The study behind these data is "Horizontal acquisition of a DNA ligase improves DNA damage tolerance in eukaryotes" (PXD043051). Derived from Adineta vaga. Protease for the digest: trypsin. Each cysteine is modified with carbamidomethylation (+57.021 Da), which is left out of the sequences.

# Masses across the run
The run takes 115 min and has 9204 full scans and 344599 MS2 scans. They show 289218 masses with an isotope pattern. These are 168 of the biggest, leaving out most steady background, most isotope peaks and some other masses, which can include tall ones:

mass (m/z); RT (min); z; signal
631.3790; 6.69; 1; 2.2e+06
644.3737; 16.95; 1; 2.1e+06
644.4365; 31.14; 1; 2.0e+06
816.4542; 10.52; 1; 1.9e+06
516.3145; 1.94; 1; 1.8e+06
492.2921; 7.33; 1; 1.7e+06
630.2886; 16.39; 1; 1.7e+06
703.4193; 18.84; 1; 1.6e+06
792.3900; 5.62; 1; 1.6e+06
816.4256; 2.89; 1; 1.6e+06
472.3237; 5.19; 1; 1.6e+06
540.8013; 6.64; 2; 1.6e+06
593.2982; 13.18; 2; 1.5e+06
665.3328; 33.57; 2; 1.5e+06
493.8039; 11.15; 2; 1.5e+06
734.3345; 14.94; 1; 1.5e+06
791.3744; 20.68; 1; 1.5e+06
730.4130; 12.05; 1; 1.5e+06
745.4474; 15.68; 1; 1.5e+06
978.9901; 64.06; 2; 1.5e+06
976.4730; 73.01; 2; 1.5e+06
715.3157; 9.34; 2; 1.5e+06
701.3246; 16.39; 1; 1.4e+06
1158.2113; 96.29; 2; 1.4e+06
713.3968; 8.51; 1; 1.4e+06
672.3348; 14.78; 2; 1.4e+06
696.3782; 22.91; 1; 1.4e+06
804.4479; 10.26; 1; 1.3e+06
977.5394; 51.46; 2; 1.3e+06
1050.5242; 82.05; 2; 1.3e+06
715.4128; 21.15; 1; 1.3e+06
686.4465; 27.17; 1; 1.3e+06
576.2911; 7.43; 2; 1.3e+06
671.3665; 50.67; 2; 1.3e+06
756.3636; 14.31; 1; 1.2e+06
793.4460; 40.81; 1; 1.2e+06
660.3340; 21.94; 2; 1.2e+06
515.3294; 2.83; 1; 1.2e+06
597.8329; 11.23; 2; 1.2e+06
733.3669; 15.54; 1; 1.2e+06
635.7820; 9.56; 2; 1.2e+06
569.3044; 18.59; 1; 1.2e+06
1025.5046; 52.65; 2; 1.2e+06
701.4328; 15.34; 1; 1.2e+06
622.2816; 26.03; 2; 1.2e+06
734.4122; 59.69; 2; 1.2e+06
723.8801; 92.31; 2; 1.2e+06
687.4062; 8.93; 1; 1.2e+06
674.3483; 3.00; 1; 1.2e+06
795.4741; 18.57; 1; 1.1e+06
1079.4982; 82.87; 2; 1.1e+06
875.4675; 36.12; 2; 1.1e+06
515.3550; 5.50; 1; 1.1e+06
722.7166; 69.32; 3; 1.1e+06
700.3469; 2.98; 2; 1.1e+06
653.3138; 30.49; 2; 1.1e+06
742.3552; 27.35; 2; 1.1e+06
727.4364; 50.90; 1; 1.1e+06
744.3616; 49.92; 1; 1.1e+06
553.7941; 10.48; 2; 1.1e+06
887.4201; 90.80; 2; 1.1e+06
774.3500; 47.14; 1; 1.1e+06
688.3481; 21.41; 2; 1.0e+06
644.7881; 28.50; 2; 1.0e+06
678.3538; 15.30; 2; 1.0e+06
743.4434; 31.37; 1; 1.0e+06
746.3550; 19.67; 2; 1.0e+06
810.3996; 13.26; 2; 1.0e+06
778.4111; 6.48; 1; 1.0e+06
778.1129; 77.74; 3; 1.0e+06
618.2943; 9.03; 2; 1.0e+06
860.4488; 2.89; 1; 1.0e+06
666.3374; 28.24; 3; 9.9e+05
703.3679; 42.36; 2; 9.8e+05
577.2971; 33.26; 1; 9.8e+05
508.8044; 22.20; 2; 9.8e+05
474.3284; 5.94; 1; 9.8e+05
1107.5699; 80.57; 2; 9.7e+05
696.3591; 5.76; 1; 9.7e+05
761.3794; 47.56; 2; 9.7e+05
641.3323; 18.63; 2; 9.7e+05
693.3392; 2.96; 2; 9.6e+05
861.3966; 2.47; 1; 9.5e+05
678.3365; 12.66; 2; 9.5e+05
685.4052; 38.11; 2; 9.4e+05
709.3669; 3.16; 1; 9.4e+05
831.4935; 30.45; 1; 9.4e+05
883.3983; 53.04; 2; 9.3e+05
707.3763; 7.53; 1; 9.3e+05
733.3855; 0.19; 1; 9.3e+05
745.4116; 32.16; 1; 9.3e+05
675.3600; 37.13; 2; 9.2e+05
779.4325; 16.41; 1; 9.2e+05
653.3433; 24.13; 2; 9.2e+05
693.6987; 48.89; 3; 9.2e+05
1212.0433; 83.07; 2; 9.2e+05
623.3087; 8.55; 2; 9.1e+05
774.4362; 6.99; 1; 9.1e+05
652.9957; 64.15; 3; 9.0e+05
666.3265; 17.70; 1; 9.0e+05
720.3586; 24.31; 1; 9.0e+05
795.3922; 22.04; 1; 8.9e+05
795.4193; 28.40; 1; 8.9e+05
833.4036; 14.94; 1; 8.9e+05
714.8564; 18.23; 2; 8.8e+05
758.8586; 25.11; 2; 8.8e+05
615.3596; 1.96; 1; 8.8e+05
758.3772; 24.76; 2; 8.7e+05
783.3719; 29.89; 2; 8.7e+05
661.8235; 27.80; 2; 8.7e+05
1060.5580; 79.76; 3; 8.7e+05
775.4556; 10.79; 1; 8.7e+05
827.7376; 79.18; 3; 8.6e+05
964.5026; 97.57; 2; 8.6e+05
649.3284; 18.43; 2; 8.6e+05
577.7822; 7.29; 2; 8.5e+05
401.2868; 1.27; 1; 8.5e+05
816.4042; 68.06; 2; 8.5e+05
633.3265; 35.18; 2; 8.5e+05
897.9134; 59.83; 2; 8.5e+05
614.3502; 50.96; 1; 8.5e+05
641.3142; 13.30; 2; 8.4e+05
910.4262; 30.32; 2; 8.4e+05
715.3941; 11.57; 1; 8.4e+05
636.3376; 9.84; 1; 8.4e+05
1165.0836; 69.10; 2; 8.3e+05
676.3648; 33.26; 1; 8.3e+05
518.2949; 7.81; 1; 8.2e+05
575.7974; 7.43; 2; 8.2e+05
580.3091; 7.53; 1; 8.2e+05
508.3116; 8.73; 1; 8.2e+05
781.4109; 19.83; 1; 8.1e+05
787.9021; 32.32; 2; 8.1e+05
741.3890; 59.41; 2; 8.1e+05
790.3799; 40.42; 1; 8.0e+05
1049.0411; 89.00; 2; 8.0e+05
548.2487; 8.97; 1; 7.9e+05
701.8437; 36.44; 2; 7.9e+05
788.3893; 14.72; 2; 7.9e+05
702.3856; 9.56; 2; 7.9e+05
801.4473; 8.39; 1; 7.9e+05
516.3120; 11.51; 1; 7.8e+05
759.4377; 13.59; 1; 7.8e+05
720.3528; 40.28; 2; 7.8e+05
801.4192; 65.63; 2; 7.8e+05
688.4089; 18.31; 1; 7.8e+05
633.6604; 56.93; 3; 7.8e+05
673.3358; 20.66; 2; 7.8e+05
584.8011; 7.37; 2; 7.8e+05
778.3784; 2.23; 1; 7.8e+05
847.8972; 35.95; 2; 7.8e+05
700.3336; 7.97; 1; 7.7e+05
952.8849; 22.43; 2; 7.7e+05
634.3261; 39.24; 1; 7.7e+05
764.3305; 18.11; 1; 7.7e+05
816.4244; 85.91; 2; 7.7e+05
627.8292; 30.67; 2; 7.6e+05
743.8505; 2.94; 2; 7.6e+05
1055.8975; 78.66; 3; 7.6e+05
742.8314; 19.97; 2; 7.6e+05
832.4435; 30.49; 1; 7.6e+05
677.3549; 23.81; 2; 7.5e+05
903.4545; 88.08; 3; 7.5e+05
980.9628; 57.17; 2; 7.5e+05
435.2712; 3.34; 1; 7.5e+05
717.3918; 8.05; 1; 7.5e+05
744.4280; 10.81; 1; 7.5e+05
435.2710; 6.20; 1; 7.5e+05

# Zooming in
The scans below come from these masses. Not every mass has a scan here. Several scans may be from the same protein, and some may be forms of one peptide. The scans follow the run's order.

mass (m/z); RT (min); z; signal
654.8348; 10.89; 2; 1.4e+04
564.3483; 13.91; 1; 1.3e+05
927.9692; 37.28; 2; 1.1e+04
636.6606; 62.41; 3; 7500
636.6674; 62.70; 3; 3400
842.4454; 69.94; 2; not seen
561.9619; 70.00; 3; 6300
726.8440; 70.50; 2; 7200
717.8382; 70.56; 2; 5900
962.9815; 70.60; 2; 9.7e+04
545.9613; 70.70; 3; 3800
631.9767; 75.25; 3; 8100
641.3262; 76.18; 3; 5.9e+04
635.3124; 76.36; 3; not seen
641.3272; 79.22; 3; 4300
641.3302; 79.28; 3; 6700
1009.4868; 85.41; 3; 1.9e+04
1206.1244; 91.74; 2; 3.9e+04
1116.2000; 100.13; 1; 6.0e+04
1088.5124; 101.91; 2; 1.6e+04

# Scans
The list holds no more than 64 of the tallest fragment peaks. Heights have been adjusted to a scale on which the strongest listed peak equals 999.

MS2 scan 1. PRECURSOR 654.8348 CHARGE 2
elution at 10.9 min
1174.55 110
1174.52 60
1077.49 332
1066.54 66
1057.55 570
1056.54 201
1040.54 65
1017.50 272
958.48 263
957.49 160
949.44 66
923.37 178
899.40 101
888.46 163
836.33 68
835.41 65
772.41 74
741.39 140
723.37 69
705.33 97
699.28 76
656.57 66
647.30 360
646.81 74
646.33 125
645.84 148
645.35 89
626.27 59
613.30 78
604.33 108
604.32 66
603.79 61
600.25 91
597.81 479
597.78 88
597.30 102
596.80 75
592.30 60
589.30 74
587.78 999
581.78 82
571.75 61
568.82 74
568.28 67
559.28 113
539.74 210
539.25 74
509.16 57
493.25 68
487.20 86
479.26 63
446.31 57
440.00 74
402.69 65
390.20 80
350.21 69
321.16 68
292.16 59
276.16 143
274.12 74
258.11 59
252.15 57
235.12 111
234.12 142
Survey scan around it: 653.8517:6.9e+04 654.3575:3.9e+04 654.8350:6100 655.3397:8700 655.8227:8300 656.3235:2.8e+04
Hits: {"YKEFHTLNEK": 0.99}
Ions assigned: 276.16 y2, 390.20 y3, 604.33 y5, 741.39 y6, 888.46 y7, 1017.50 y8, 292.16 b2, 568.28 b4, 705.33 b5, 581.78 b9^2, 723.37 y6-H2O, 646.33 precursor-NH3^2

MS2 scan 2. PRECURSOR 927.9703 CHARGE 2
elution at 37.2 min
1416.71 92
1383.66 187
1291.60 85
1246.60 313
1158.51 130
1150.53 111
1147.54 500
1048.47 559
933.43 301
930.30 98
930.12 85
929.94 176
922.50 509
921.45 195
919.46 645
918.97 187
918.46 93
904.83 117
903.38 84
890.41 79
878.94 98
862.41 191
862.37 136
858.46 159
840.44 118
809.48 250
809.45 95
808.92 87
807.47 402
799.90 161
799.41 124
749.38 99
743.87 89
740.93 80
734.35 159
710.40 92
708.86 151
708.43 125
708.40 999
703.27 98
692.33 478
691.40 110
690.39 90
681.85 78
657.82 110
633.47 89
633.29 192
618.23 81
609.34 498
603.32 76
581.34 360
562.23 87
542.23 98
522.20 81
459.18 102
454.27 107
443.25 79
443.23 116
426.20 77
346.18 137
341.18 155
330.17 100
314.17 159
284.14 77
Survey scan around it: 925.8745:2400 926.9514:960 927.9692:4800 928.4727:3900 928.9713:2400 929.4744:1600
Hits: {"GSLTIHVVDAQTSAENGR": 0.99}
Ions assigned: 346.18 y3, 633.29 y6, 734.35 y7, 862.41 y8, 933.43 y9, 1048.47 y10, 1147.54 y11, 1246.60 y12, 1383.66 y13, 692.33 y13^2, 799.41 y15^2, 609.34 b6, 708.40 b7, 807.47 b8, 922.50 b9, 341.18 b4-H2O, 454.27 b5-H2O, 690.39 b7-H2O, 603.32 b12-NH3^2, 681.85 b14-H2O^2, 581.34 a6, 918.97 precursor-H2O^2, 919.46 precursor-NH3^2, 314.17 VVD internal, 799.90 y15^2 isotope

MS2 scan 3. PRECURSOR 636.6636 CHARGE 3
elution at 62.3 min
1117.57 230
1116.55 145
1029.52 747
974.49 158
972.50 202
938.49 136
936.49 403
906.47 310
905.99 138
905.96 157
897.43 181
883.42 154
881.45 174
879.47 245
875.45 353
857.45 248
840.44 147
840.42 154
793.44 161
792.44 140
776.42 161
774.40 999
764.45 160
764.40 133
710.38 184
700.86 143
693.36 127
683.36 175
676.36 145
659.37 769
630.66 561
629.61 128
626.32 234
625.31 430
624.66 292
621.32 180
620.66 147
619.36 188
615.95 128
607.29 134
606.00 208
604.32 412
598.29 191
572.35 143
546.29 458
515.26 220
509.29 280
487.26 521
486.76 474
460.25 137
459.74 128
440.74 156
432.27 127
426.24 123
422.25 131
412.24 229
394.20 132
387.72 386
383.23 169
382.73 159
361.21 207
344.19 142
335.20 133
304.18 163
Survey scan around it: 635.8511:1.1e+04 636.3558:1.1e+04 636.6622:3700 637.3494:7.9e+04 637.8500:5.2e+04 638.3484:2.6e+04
Hits: {"PPWKPSVSGPTDLGQVDK": 0.99}
Ions assigned: 361.21 y3, 546.29 y5, 659.37 y6, 774.40 y7, 875.45 y8, 972.50 y9, 486.76 y9^2, 1029.52 y10, 515.26 y10^2, 1116.55 y11, 764.40 y15^2, 857.45 y16^2, 905.96 y17^2, 604.32 y17^3, 509.29 b4, 792.44 b7, 879.47 b8, 936.49 b9, 625.31 b12^2, 710.38 b14^2, 881.45 b17^2, 387.72 b7-H2O^2, 1117.57 b11-NH3, 630.66 precursor-H2O^3, 412.24 PWK internal, 487.26 y9^2 isotope, 906.47 y17^2 isotope

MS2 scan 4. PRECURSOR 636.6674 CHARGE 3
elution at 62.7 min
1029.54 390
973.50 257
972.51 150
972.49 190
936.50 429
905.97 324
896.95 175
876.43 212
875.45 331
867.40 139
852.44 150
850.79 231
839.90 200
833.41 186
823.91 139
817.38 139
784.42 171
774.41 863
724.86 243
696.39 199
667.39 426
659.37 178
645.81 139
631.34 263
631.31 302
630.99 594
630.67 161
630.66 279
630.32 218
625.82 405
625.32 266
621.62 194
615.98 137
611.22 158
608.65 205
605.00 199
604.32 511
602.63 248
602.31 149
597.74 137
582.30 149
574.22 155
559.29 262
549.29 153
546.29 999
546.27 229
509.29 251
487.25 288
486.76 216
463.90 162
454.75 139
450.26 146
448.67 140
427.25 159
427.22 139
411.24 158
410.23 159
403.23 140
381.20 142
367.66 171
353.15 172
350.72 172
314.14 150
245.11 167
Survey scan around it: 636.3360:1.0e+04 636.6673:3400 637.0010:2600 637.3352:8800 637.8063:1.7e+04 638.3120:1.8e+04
The same precursor as scan 3 and at about the same time. The peaks in common include scan 3's y6, y7, y8, y9, y9^2, y10, y17^2 and y17^3.
Hits: {"PPWKPSVSGPTDLGQVDK": 0.99}
Ions assigned: 546.29 y5, 659.37 y6, 774.41 y7, 875.45 y8, 972.51 y9, 486.76 y9^2, 1029.54 y10, 905.97 y17^2, 604.32 y17^3, 381.20 b3, 509.29 b4, 936.50 b9, 625.32 b12^2, 823.91 b16^2, 245.11 y2-NH3, 559.29 b11-NH3^2, 630.66 precursor-H2O^3, 630.99 precursor-NH3^3, 314.14 PTD internal, 625.82 b12^2 isotope

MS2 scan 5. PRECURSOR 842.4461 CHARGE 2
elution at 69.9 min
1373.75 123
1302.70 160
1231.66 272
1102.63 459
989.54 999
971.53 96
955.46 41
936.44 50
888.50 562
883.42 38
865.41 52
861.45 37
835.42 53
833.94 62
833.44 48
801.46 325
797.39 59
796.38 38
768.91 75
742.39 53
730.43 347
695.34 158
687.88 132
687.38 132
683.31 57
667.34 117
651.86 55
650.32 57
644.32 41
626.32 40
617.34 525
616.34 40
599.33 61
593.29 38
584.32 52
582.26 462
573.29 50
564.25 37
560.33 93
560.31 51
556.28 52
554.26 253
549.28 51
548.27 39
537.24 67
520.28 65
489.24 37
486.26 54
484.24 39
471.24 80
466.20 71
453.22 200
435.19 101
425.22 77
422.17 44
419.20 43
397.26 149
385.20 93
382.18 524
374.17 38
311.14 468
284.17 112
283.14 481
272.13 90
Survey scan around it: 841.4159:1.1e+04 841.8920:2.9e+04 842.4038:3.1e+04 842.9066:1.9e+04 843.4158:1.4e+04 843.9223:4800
Hits: {"FYAAEITSAIGYLHK": 0.99}
Ions assigned: 284.17 y2, 397.26 y3, 560.33 y4, 617.34 y5, 730.43 y6, 801.46 y7, 888.50 y8, 989.54 y9, 1102.63 y10, 1231.66 y11, 616.34 y11^2, 1302.70 y12, 651.86 y12^2, 1373.75 y13, 687.38 y13^2, 768.91 y14^2, 311.14 b2, 382.18 b3, 453.22 b4, 582.26 b5, 695.34 b6, 796.38 b7, 883.42 b8, 971.53 y9-H2O, 564.25 b5-H2O, 865.41 b8-H2O, 936.44 b9-H2O, 283.14 a2, 425.22 a4, 554.26 a5, 667.34 a6, 833.44 precursor-H2O^2, 833.94 precursor-NH3^2, 272.13 AAE internal, 435.19 YAAE internal, 471.24 GYLH internal, 687.88 y13^2 isotope

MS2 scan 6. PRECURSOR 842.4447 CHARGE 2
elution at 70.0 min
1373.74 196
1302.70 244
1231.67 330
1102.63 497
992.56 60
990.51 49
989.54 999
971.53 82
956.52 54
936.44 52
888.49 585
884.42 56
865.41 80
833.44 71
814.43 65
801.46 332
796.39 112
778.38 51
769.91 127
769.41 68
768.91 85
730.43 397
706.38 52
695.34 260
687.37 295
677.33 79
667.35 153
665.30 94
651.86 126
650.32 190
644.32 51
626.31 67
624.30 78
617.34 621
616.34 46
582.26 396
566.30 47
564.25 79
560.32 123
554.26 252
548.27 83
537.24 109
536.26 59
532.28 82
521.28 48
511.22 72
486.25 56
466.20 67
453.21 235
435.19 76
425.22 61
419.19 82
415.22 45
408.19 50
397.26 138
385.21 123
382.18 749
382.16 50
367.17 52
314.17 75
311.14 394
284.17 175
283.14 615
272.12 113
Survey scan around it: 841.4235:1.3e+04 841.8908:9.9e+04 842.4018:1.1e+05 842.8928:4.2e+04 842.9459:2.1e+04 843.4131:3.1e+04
The same precursor as scan 5 and at about the same time. Recurring here: that scan's y10, y11, y11^2, y12, y12^2, y13, y13^2 and y14^2.
Hits: {"FYAAEITSAIGYLHK": 0.99}
Ions assigned: 284.17 y2, 397.26 y3, 560.32 y4, 617.34 y5, 730.43 y6, 801.46 y7, 888.49 y8, 989.54 y9, 1102.63 y10, 1231.67 y11, 616.34 y11^2, 1302.70 y12, 651.86 y12^2, 1373.74 y13, 687.37 y13^2, 768.91 y14^2, 311.14 b2, 382.18 b3, 453.21 b4, 582.26 b5, 695.34 b6, 796.39 b7, 971.53 y9-H2O, 564.25 b5-H2O, 677.33 b6-H2O, 778.38 b7-H2O, 865.41 b8-H2O, 936.44 b9-H2O, 283.14 a2, 425.22 a4, 554.26 a5, 667.35 a6, 833.44 precursor-H2O^2, 272.12 AAE internal, 385.21 AAEI internal, 415.22 AEIT internal, 435.19 YAAE internal

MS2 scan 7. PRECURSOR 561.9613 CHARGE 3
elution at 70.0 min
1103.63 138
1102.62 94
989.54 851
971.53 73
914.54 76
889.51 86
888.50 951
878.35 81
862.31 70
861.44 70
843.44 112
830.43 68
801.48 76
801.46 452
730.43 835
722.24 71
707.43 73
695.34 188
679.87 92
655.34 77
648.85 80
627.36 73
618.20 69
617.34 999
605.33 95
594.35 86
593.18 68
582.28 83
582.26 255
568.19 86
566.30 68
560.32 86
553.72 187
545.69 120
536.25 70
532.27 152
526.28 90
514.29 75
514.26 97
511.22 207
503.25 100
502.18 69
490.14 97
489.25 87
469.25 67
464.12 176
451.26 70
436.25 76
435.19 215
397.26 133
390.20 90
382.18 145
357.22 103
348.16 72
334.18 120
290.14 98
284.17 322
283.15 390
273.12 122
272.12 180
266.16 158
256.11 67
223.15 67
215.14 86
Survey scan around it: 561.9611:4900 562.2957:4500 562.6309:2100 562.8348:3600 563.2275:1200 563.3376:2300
Same neutral mass as scan 6, in a different charge state and at about the same time. The peaks in common include scan 6's y3, y4, y5, y6, y7, y8, y9 and y10.
Hits: {"FYAAEITSAIGYLHK": 0.99}
Ions assigned: 284.17 y2, 397.26 y3, 560.32 y4, 617.34 y5, 730.43 y6, 801.46 y7, 888.50 y8, 989.54 y9, 1102.62 y10, 382.18 b3, 582.26 b5, 695.34 b6, 266.16 y2-H2O, 971.53 y9-H2O, 283.15 a2, 215.14 IT internal, 272.12 AAE internal, 334.18 IGY internal, 435.19 YAAE internal

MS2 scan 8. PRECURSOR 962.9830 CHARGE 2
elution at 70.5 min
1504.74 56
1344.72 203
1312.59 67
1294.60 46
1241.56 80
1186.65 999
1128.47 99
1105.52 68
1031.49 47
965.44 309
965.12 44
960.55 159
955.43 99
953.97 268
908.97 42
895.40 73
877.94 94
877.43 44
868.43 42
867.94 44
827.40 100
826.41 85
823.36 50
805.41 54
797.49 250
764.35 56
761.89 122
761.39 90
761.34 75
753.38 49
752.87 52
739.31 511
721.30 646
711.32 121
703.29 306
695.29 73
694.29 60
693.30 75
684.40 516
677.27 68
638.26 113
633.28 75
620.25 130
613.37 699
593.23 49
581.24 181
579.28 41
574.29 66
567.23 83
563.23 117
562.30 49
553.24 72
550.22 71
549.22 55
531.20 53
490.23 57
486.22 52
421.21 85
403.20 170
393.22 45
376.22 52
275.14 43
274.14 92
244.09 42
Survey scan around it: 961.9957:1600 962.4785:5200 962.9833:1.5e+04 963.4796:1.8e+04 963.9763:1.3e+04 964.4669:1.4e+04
Hits: {"TATFCGTPEYLAPEVLR": 0.99}
Ions assigned: 613.37 y5, 684.40 y6, 797.49 y7, 960.55 y8, 1186.65 y10, 1344.72 y12, 1504.74 y13, 752.87 y13^2, 826.41 y14^2, 274.14 b3, 421.21 b4, 581.24 b5, 638.26 b6, 739.31 b7, 1128.47 b10, 1241.56 b11, 1312.59 b12, 867.94 y15-H2O^2, 868.43 y15-NH3^2, 403.20 b4-H2O, 563.23 b5-H2O, 620.25 b6-H2O, 721.30 b7-H2O, 393.22 a4, 711.32 a7, 953.97 precursor-H2O^2

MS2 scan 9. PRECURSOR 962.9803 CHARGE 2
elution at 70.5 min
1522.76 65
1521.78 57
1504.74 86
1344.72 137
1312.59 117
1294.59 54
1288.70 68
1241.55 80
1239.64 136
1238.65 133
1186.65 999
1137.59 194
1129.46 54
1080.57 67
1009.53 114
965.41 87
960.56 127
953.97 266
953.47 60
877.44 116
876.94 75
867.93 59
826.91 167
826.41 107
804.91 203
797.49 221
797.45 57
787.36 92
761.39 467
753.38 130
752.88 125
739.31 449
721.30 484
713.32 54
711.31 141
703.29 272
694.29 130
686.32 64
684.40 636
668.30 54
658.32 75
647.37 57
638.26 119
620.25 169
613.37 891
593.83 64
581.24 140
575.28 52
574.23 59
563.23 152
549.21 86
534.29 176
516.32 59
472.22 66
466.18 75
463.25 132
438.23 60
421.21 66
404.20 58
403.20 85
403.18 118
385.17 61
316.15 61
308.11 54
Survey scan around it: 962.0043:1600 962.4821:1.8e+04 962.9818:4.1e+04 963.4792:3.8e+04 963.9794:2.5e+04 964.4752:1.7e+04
Same precursor as scan 8 and at about the same time. Recurring here: that scan's y6, y7, y8, y10, y12, y13, y13^2 and y14^2.
Hits: {"TATFCGTPEYLAPEVLR": 0.99}
Ions assigned: 516.32 y4, 613.37 y5, 684.40 y6, 797.49 y7, 960.56 y8, 1186.65 y10, 593.83 y10^2, 1344.72 y12, 1504.74 y13, 752.88 y13^2, 826.41 y14^2, 876.94 y15^2, 421.21 b4, 581.24 b5, 638.26 b6, 739.31 b7, 965.41 b9, 1241.55 b11, 1312.59 b12, 867.93 y15-H2O^2, 403.20 b4-H2O, 563.23 b5-H2O, 620.25 b6-H2O, 721.30 b7-H2O, 1294.59 b12-H2O, 711.31 a7, 953.97 precursor-H2O^2, 308.11 FC internal, 385.17 GTPE internal, 466.18 TFCG internal, 753.38 y13^2 isotope, 826.91 y14^2 isotope, 877.44 y15^2 isotope
Probable second peptide in the scan: ESVSPWTGASQFLATTNK [z=2] - 316.15 b3, 403.18 b4, 463.25 y4, 534.29 y5, 647.37 y6, 686.32 b6, 787.36 b7, 1009.53 y9, 1080.57 y10, 1137.59 y11, 1238.65 y12, 1521.78 y14

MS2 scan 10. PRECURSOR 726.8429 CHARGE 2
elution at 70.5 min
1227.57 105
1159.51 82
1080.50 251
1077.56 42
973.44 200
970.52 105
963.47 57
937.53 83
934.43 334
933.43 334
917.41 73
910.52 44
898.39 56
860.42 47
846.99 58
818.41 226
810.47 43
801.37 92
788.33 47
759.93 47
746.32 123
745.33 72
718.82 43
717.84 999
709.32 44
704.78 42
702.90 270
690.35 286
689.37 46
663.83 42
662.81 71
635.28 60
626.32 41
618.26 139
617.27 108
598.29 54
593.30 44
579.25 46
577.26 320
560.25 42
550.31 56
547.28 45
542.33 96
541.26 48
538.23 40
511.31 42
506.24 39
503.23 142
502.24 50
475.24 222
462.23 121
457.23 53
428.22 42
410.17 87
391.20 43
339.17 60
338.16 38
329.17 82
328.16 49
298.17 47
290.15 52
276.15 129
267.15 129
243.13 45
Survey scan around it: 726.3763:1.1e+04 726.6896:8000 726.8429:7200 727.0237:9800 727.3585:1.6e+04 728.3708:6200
Hits: {"QPFFDQIDWEK": 0.99}
Ions assigned: 276.15 y2, 462.23 y3, 577.26 y4, 690.35 y5, 818.41 y6, 933.43 y7, 1080.50 y8, 1227.57 y9, 662.81 y10^2, 635.28 b5, 801.37 y6-NH3, 502.24 b4-H2O, 503.23 b4-NH3, 617.27 b5-H2O, 618.26 b5-NH3, 745.33 b6-H2O, 746.32 b6-NH3, 973.44 b8-H2O, 1159.51 b9-H2O, 717.84 precursor-H2O^2, 410.17 FFD internal, 538.23 FFDQ internal, 934.43 y7 isotope

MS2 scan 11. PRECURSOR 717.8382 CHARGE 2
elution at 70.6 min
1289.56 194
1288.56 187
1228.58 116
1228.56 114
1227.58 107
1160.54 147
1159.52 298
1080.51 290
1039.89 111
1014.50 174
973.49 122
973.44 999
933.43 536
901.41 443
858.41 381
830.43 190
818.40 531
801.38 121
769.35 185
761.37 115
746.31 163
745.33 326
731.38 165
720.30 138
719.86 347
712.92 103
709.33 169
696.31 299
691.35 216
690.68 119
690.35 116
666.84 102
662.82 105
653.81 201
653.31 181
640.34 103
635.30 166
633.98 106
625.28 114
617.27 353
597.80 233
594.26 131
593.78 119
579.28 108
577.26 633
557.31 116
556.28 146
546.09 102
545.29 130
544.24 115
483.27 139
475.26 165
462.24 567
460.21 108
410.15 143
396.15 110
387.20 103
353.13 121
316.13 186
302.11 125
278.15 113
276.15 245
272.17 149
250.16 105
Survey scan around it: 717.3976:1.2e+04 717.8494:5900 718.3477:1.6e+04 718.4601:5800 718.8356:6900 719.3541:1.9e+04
Hits: unknown

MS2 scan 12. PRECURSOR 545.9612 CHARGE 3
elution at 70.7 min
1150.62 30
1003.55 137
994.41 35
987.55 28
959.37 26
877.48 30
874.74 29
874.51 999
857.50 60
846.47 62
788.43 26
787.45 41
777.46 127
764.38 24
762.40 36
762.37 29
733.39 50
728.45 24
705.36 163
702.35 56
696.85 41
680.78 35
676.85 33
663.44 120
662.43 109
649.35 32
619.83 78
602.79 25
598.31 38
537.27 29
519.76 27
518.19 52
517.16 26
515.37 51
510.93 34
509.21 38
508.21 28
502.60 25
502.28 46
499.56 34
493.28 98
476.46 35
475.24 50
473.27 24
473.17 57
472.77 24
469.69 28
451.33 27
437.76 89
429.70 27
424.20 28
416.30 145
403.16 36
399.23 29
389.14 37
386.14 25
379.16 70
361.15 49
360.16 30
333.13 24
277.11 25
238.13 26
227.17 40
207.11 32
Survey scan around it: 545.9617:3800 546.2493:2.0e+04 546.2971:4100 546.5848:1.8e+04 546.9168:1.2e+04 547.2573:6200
Hits: {"ILGDSFEPDFVLKR": 0.50, "LLGDSFEPDFVLKR": 0.50}
These differ only by I and L, which have the same mass.
Ions assigned for the first candidate: 416.30 y3, 515.37 y4, 662.43 y5, 777.46 y6, 874.51 y7, 437.76 y7^2, 1003.55 y8, 502.28 y8^2, 1150.62 y9, 676.85 y11^2, 705.36 y12^2, 227.17 b2, 399.23 b4, 762.37 b7, 857.50 y7-NH3, 493.28 y8-H2O^2, 696.85 y12-NH3^2, 360.16 PDF internal

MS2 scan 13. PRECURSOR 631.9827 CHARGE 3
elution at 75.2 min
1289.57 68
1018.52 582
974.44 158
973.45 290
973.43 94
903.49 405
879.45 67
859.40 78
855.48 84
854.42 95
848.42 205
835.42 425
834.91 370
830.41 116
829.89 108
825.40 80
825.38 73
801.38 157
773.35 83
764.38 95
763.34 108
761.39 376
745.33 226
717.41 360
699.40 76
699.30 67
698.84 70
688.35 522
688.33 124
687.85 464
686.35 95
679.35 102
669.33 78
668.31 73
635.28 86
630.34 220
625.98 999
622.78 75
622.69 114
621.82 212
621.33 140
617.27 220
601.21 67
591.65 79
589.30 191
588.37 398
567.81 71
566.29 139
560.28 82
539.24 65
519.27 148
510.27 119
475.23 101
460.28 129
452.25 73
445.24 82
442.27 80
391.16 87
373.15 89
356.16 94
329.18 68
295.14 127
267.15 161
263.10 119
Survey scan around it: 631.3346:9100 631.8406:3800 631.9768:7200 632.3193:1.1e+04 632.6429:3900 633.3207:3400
Against scan 10, the neutral mass is about 441.26 Da heavier. The peaks in common include that scan's b5. Moved by the same mass: that scan's y2 to 717.41 (y6 here), y3 to 903.49 (y7 here), y4 to 1018.52 (y8 here).
Hits: {"QPFFDQIDWEKLEAK": 0.99}
Ions assigned: 460.28 y4, 588.37 y5, 717.41 y6, 903.49 y7, 452.25 y7^2, 1018.52 y8, 630.34 y10^2, 687.85 y11^2, 761.39 y12^2, 834.91 y13^2, 589.30 y14^3, 635.28 b5, 763.34 b6, 329.18 y3-H2O, 442.27 y4-H2O, 699.40 y6-H2O, 621.33 y10-H2O^2, 621.82 y10-NH3^2, 679.35 y11-NH3^2, 356.16 b3-NH3, 617.27 b5-H2O, 745.33 b6-H2O, 859.40 b7-NH3, 973.45 b8-H2O, 974.44 b8-NH3, 1289.57 b10-NH3, 829.89 b13-H2O^2, 625.98 precursor-H2O^3, 263.10 FD internal, 267.15 FF-CO internal, 295.14 FF internal, 391.16 FDQ internal, 688.35 y11^2 isotope, 835.42 y13^2 isotope

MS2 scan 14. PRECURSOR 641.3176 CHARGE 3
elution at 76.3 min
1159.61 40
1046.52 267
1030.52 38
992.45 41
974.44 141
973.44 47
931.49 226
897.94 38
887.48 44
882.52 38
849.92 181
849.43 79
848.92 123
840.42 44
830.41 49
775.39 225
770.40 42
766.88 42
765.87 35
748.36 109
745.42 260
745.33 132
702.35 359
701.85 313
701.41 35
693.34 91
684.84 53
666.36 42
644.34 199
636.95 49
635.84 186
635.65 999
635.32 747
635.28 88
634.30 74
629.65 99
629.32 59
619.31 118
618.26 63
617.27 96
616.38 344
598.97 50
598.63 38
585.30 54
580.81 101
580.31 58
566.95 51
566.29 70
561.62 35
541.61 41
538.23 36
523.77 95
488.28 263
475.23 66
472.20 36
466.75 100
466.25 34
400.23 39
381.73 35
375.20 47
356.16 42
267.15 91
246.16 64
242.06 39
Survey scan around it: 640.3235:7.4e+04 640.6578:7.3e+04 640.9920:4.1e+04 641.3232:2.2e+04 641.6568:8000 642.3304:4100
Compared with scan 10, the neutral mass is about 469.26 Da heavier. Recurring here: scan 10's b5. Moved by the same mass: that scan's y2 to 745.42 (y6 here), y3 to 931.49 (y7 here), y4 to 1046.52 (y8 here), y5 to 1159.61 (y9 here).
Hits: {"QPFFDQIDWEKLEAR": 0.99}
Ions assigned: 246.16 y2, 375.20 y3, 488.28 y4, 616.38 y5, 745.42 y6, 931.49 y7, 466.25 y7^2, 1046.52 y8, 523.77 y8^2, 1159.61 y9, 580.31 y9^2, 644.34 y10^2, 701.85 y11^2, 775.39 y12^2, 848.92 y13^2, 598.63 y14^3, 635.28 b5, 693.34 y11-NH3^2, 766.88 y12-NH3^2, 840.42 y13-NH3^2, 356.16 b3-NH3, 617.27 b5-H2O, 618.26 b5-NH3, 745.33 b6-H2O, 973.44 b8-H2O, 765.87 b12-NH3^2, 635.32 precursor-H2O^3, 635.65 precursor-NH3^3, 472.20 DQID internal, 538.23 FFDQ internal, 598.97 y14^3 isotope, 702.35 y11^2 isotope

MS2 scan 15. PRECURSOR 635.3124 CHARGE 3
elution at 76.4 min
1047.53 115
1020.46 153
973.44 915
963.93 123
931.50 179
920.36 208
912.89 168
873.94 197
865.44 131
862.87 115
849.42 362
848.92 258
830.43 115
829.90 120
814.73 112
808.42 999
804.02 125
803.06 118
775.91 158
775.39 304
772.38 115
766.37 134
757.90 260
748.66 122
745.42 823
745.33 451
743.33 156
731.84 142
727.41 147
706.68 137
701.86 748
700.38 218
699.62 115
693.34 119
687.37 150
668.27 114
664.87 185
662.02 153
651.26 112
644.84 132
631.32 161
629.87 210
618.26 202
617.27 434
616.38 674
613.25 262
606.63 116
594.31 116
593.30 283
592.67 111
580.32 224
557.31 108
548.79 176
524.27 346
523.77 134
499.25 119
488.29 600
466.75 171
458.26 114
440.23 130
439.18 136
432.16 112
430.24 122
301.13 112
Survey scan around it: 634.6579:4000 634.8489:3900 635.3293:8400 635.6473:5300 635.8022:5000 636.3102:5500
Hits: unknown

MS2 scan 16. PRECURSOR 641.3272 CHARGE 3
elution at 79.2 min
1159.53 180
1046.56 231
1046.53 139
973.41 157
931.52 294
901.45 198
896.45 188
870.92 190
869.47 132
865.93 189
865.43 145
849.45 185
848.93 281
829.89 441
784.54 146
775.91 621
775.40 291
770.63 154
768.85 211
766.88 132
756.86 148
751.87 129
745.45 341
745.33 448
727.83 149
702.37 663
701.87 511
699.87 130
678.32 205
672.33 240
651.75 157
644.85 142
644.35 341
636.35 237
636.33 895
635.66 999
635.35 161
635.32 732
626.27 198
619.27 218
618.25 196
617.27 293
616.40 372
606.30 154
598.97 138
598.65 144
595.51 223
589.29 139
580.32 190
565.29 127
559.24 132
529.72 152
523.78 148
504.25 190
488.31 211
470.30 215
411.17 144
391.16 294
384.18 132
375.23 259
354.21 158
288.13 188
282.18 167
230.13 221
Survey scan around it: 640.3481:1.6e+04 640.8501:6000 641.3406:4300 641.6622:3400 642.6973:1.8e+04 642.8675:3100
Relative to scan 13, this peptide measures about 28.03 Da heavier. Shifted by that mass: that scan's y4 to 488.31, y5 to 616.40, y6 to 745.45, y7 to 931.52, y8 to 1046.56.
Hits: {"QPFFDQIDWEKLE[+14.0157]AK[+14.0157]": 0.65, "QPFFDQIDWEK[+14.0157]LE[+14.0157]AK": 0.05, "anything else": 0.30}
The peaks do not settle the modification site.
Ions assigned for the first candidate: 375.23 y3, 488.31 y4, 616.40 y5, 745.45 y6, 931.52 y7, 1046.56 y8, 523.78 y8^2, 580.32 y9^2, 644.35 y10^2, 701.87 y11^2, 775.40 y12^2, 848.93 y13^2, 598.65 y14^3, 470.30 y4-H2O, 635.35 y10-H2O^2, 766.88 y12-NH3^2, 617.27 b5-H2O, 618.25 b5-NH3, 745.33 b6-H2O, 1159.53 b9-H2O, 635.32 precursor-H2O^3, 635.66 precursor-NH3^3, 391.16 FDQ internal, 504.25 FDQI internal, 702.37 y11^2 isotope

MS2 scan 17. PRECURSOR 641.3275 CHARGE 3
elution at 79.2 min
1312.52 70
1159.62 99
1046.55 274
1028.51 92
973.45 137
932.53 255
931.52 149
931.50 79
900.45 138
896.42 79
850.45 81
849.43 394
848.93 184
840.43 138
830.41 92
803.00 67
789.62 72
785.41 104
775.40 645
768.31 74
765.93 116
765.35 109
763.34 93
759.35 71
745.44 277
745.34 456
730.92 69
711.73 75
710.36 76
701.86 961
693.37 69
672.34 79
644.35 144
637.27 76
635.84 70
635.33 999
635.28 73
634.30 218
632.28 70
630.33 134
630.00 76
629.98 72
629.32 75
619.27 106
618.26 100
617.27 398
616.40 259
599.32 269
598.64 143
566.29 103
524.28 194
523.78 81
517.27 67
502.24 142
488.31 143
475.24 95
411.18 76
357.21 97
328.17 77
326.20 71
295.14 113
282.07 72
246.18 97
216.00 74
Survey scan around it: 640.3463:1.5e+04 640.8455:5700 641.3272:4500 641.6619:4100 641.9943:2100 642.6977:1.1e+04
Compared with scan 13, the neutral mass is about 28.03 Da heavier. The peaks in common include scan 13's b5 and b6. Moved by the same mass: that scan's y4 to 488.31, y5 to 616.40, y6 to 745.44, y7 to 931.52, y8 to 1046.55.
Hits: {"QPFFDQIDWEKLE[+14.0157]AK[+14.0157]": 0.65, "QPFFDQIDWEK[+14.0157]LE[+14.0157]AK": 0.05, "anything else": 0.30}
The peaks do not settle the modification site.
Ions assigned for the first candidate: 488.31 y4, 616.40 y5, 745.44 y6, 931.52 y7, 1046.55 y8, 523.78 y8^2, 1159.62 y9, 644.35 y10^2, 701.86 y11^2, 775.40 y12^2, 517.27 y12^3, 848.93 y13^2, 598.64 y14^3, 635.28 b5, 763.34 b6, 357.21 y3-H2O, 635.84 y10-NH3^2, 840.43 y13-NH3^2, 502.24 b4-H2O, 617.27 b5-H2O, 618.26 b5-NH3, 745.34 b6-H2O, 973.45 b8-H2O, 635.33 precursor-H2O^3, 295.14 FF internal

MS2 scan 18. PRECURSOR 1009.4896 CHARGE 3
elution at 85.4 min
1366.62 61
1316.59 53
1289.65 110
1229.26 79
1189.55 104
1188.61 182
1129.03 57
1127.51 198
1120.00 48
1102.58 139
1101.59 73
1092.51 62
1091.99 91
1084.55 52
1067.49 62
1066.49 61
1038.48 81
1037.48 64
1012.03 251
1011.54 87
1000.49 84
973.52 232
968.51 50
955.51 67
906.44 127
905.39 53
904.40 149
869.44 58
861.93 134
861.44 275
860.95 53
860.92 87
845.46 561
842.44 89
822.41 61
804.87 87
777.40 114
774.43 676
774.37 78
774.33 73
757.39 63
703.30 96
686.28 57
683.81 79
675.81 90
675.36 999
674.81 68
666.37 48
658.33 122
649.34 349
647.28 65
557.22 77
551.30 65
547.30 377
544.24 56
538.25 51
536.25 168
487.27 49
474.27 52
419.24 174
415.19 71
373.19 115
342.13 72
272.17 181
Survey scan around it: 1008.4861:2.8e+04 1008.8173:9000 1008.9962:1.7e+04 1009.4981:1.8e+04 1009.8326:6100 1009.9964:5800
Hits: {"LQMYIQEMNNTIEETSQQAVQQFPR": 0.99}
Ions assigned: 272.17 y2, 419.24 y3, 547.30 y4, 675.36 y5, 774.43 y6, 845.46 y7, 973.52 y8, 487.27 y8^2, 1101.59 y9, 551.30 y9^2, 1188.61 y10, 1289.65 y11, 774.37 y13^2, 1189.55 y20^2, 373.19 b3, 536.25 b4, 649.34 b5, 777.40 b6, 906.44 b7, 1037.48 b8, 1366.62 b11, 658.33 y5-NH3, 757.39 y6-NH3, 1084.55 y9-NH3, 822.41 y14-NH3^2, 415.19 SQQA internal, 1038.48 b8 isotope

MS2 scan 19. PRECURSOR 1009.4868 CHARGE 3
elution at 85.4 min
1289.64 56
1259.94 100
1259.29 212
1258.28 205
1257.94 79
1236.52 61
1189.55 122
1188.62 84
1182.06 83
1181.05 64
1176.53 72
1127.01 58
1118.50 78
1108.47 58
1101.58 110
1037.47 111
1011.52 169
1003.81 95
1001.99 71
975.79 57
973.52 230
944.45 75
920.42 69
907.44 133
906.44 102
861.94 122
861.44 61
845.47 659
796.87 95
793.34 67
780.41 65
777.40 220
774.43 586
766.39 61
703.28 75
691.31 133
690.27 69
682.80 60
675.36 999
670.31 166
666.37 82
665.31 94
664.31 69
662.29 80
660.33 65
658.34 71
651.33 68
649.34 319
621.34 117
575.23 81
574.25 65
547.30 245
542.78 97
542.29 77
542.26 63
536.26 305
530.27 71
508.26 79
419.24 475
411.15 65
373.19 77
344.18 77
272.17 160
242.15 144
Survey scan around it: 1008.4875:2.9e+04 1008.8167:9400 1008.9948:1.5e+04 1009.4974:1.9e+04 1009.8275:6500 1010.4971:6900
The same precursor as scan 18 and at about the same time. Recurring here: scan 18's y5, y6, y7, y8, y9, y10, y11 and y20^2.
Hits: {"LQMYIQEMNNTIEETSQQAVQQFPR": 0.99}
Ions assigned: 272.17 y2, 419.24 y3, 547.30 y4, 675.36 y5, 774.43 y6, 845.47 y7, 973.52 y8, 1101.58 y9, 1188.62 y10, 1289.64 y11, 1189.55 y20^2, 242.15 b2, 373.19 b3, 536.26 b4, 649.34 b5, 777.40 b6, 906.44 b7, 1037.47 b8, 530.27 y4-NH3, 658.34 y5-NH3, 542.78 y9-NH3^2, 1181.05 y20-NH3^2, 508.26 a4, 621.34 a5, 1003.81 precursor-NH3^3

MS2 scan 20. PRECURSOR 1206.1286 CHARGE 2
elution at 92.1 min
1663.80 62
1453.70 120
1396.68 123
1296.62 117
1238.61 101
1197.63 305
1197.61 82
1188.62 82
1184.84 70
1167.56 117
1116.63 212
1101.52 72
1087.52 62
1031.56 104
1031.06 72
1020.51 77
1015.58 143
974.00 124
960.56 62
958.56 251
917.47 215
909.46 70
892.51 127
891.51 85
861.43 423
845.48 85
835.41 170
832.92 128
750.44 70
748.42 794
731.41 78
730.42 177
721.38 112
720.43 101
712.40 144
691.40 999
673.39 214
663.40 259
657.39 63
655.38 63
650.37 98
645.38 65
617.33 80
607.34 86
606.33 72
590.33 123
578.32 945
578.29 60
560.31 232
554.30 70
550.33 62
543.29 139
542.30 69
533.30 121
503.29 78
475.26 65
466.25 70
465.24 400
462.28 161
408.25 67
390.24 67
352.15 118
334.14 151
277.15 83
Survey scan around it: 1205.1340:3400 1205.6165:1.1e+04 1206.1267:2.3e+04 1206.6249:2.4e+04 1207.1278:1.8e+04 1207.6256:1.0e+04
Hits: {"YIIIRDLQTMETFHFISQR": 0.60, "anything else": 0.40}
Ions assigned: 503.29 y4, 650.37 y5, 1396.68 y11, 277.15 b2, 390.24 b3, 1015.58 b8, 1116.63 b9, 917.47 y7-NH3, 1197.61 precursor-NH3^2

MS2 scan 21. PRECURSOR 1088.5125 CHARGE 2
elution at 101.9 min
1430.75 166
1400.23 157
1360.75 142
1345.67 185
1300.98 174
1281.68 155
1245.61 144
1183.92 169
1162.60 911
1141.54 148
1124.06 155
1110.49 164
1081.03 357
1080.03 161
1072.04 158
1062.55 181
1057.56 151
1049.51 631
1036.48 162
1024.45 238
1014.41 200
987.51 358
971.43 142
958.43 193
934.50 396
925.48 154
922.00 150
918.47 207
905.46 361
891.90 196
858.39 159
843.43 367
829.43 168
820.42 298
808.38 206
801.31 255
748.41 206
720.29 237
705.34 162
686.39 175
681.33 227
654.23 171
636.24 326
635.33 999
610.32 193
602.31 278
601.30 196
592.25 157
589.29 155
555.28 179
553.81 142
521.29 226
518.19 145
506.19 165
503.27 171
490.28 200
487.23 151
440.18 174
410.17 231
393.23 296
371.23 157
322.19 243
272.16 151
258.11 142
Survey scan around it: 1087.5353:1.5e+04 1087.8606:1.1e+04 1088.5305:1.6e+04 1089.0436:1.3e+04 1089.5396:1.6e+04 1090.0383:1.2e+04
Hits: {"FFDDEFNVIDWLNQAFR": 0.99}
Ions assigned: 322.19 y2, 393.23 y3, 521.29 y4, 635.33 y5, 748.41 y6, 934.50 y7, 1049.51 y8, 1162.60 y9, 410.17 b3, 654.23 b5, 801.31 b6, 1014.41 b8, 503.27 y4-H2O, 636.24 b5-H2O, 1110.49 b9-NH3, 506.19 DEFN internal

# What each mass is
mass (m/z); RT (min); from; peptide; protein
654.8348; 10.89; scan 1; YKEFHTLNEK; Uncharacterized protein (A0A813Z132)
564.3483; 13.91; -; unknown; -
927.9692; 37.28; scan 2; GSLTIHVVDAQTSAENGR; a variant or close relative of Uncharacterized protein (A0A813Z132)
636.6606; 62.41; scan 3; PPWKPSVSGPTDLGQVDK; Uncharacterized protein (A0A813Z132)
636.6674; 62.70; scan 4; PPWKPSVSGPTDLGQVDK; Uncharacterized protein (A0A813Z132)
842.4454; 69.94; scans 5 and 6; FYAAEITSAIGYLHK; Uncharacterized protein (A0A813Z132)
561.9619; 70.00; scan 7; FYAAEITSAIGYLHK; Uncharacterized protein (A0A813Z132)
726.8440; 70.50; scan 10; QPFFDQIDWEK; Uncharacterized protein (A0A813Z132)
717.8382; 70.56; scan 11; unknown; -
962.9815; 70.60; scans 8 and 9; TATFCGTPEYLAPEVLR; Uncharacterized protein (A0A813Z132)
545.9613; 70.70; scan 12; ILGDSFEPDFVLKR (I or L uncertain); Uncharacterized protein (A0A813Z132)
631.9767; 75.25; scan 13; QPFFDQIDWEKLEAK; a variant or close relative of Uncharacterized protein (A0A813Z132)
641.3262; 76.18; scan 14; QPFFDQIDWEKLEAR; Uncharacterized protein (A0A813Z132)
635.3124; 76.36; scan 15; unknown; -
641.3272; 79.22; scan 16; QPFFDQIDWEKLE[+14.0157]AK[+14.0157] (uncertain); a variant or close relative of Uncharacterized protein (A0A813Z132), if the peptide is right
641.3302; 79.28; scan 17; QPFFDQIDWEKLE[+14.0157]AK[+14.0157] (uncertain); a variant or close relative of Uncharacterized protein (A0A813Z132), if the peptide is right
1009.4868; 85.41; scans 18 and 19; LQMYIQEMNNTIEETSQQAVQQFPR; Conserved oligomeric Golgi complex subunit 7 (A0A815A9X5)
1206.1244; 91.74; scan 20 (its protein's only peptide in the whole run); YIIIRDLQTMETFHFISQR (uncertain); Protein translocase subunit SecA (A0A815L2X2), if the peptide is right (rests on one peptide)
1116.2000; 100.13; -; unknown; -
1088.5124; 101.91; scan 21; FFDDEFNVIDWLNQAFR; Conserved oligomeric Golgi complex subunit 7 (A0A815A9X5)

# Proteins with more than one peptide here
- Scans 1, 2, 3, 4, 5, 6, 7, 8, 9, 10, 12, 13 and 14: 9 peptides of Uncharacterized protein (EDS130_LOCUS9328, A0A813Z132, Adineta ricciae) or of its close relatives. Scans 16 and 17 may belong here too.
- Scans 18, 19 and 21: 2 peptides of Conserved oligomeric Golgi complex subunit 7 (EDS130_LOCUS10974, A0A815A9X5, Adineta ricciae). These scans cover residues 7-23 and 43-67 of its 335 residues.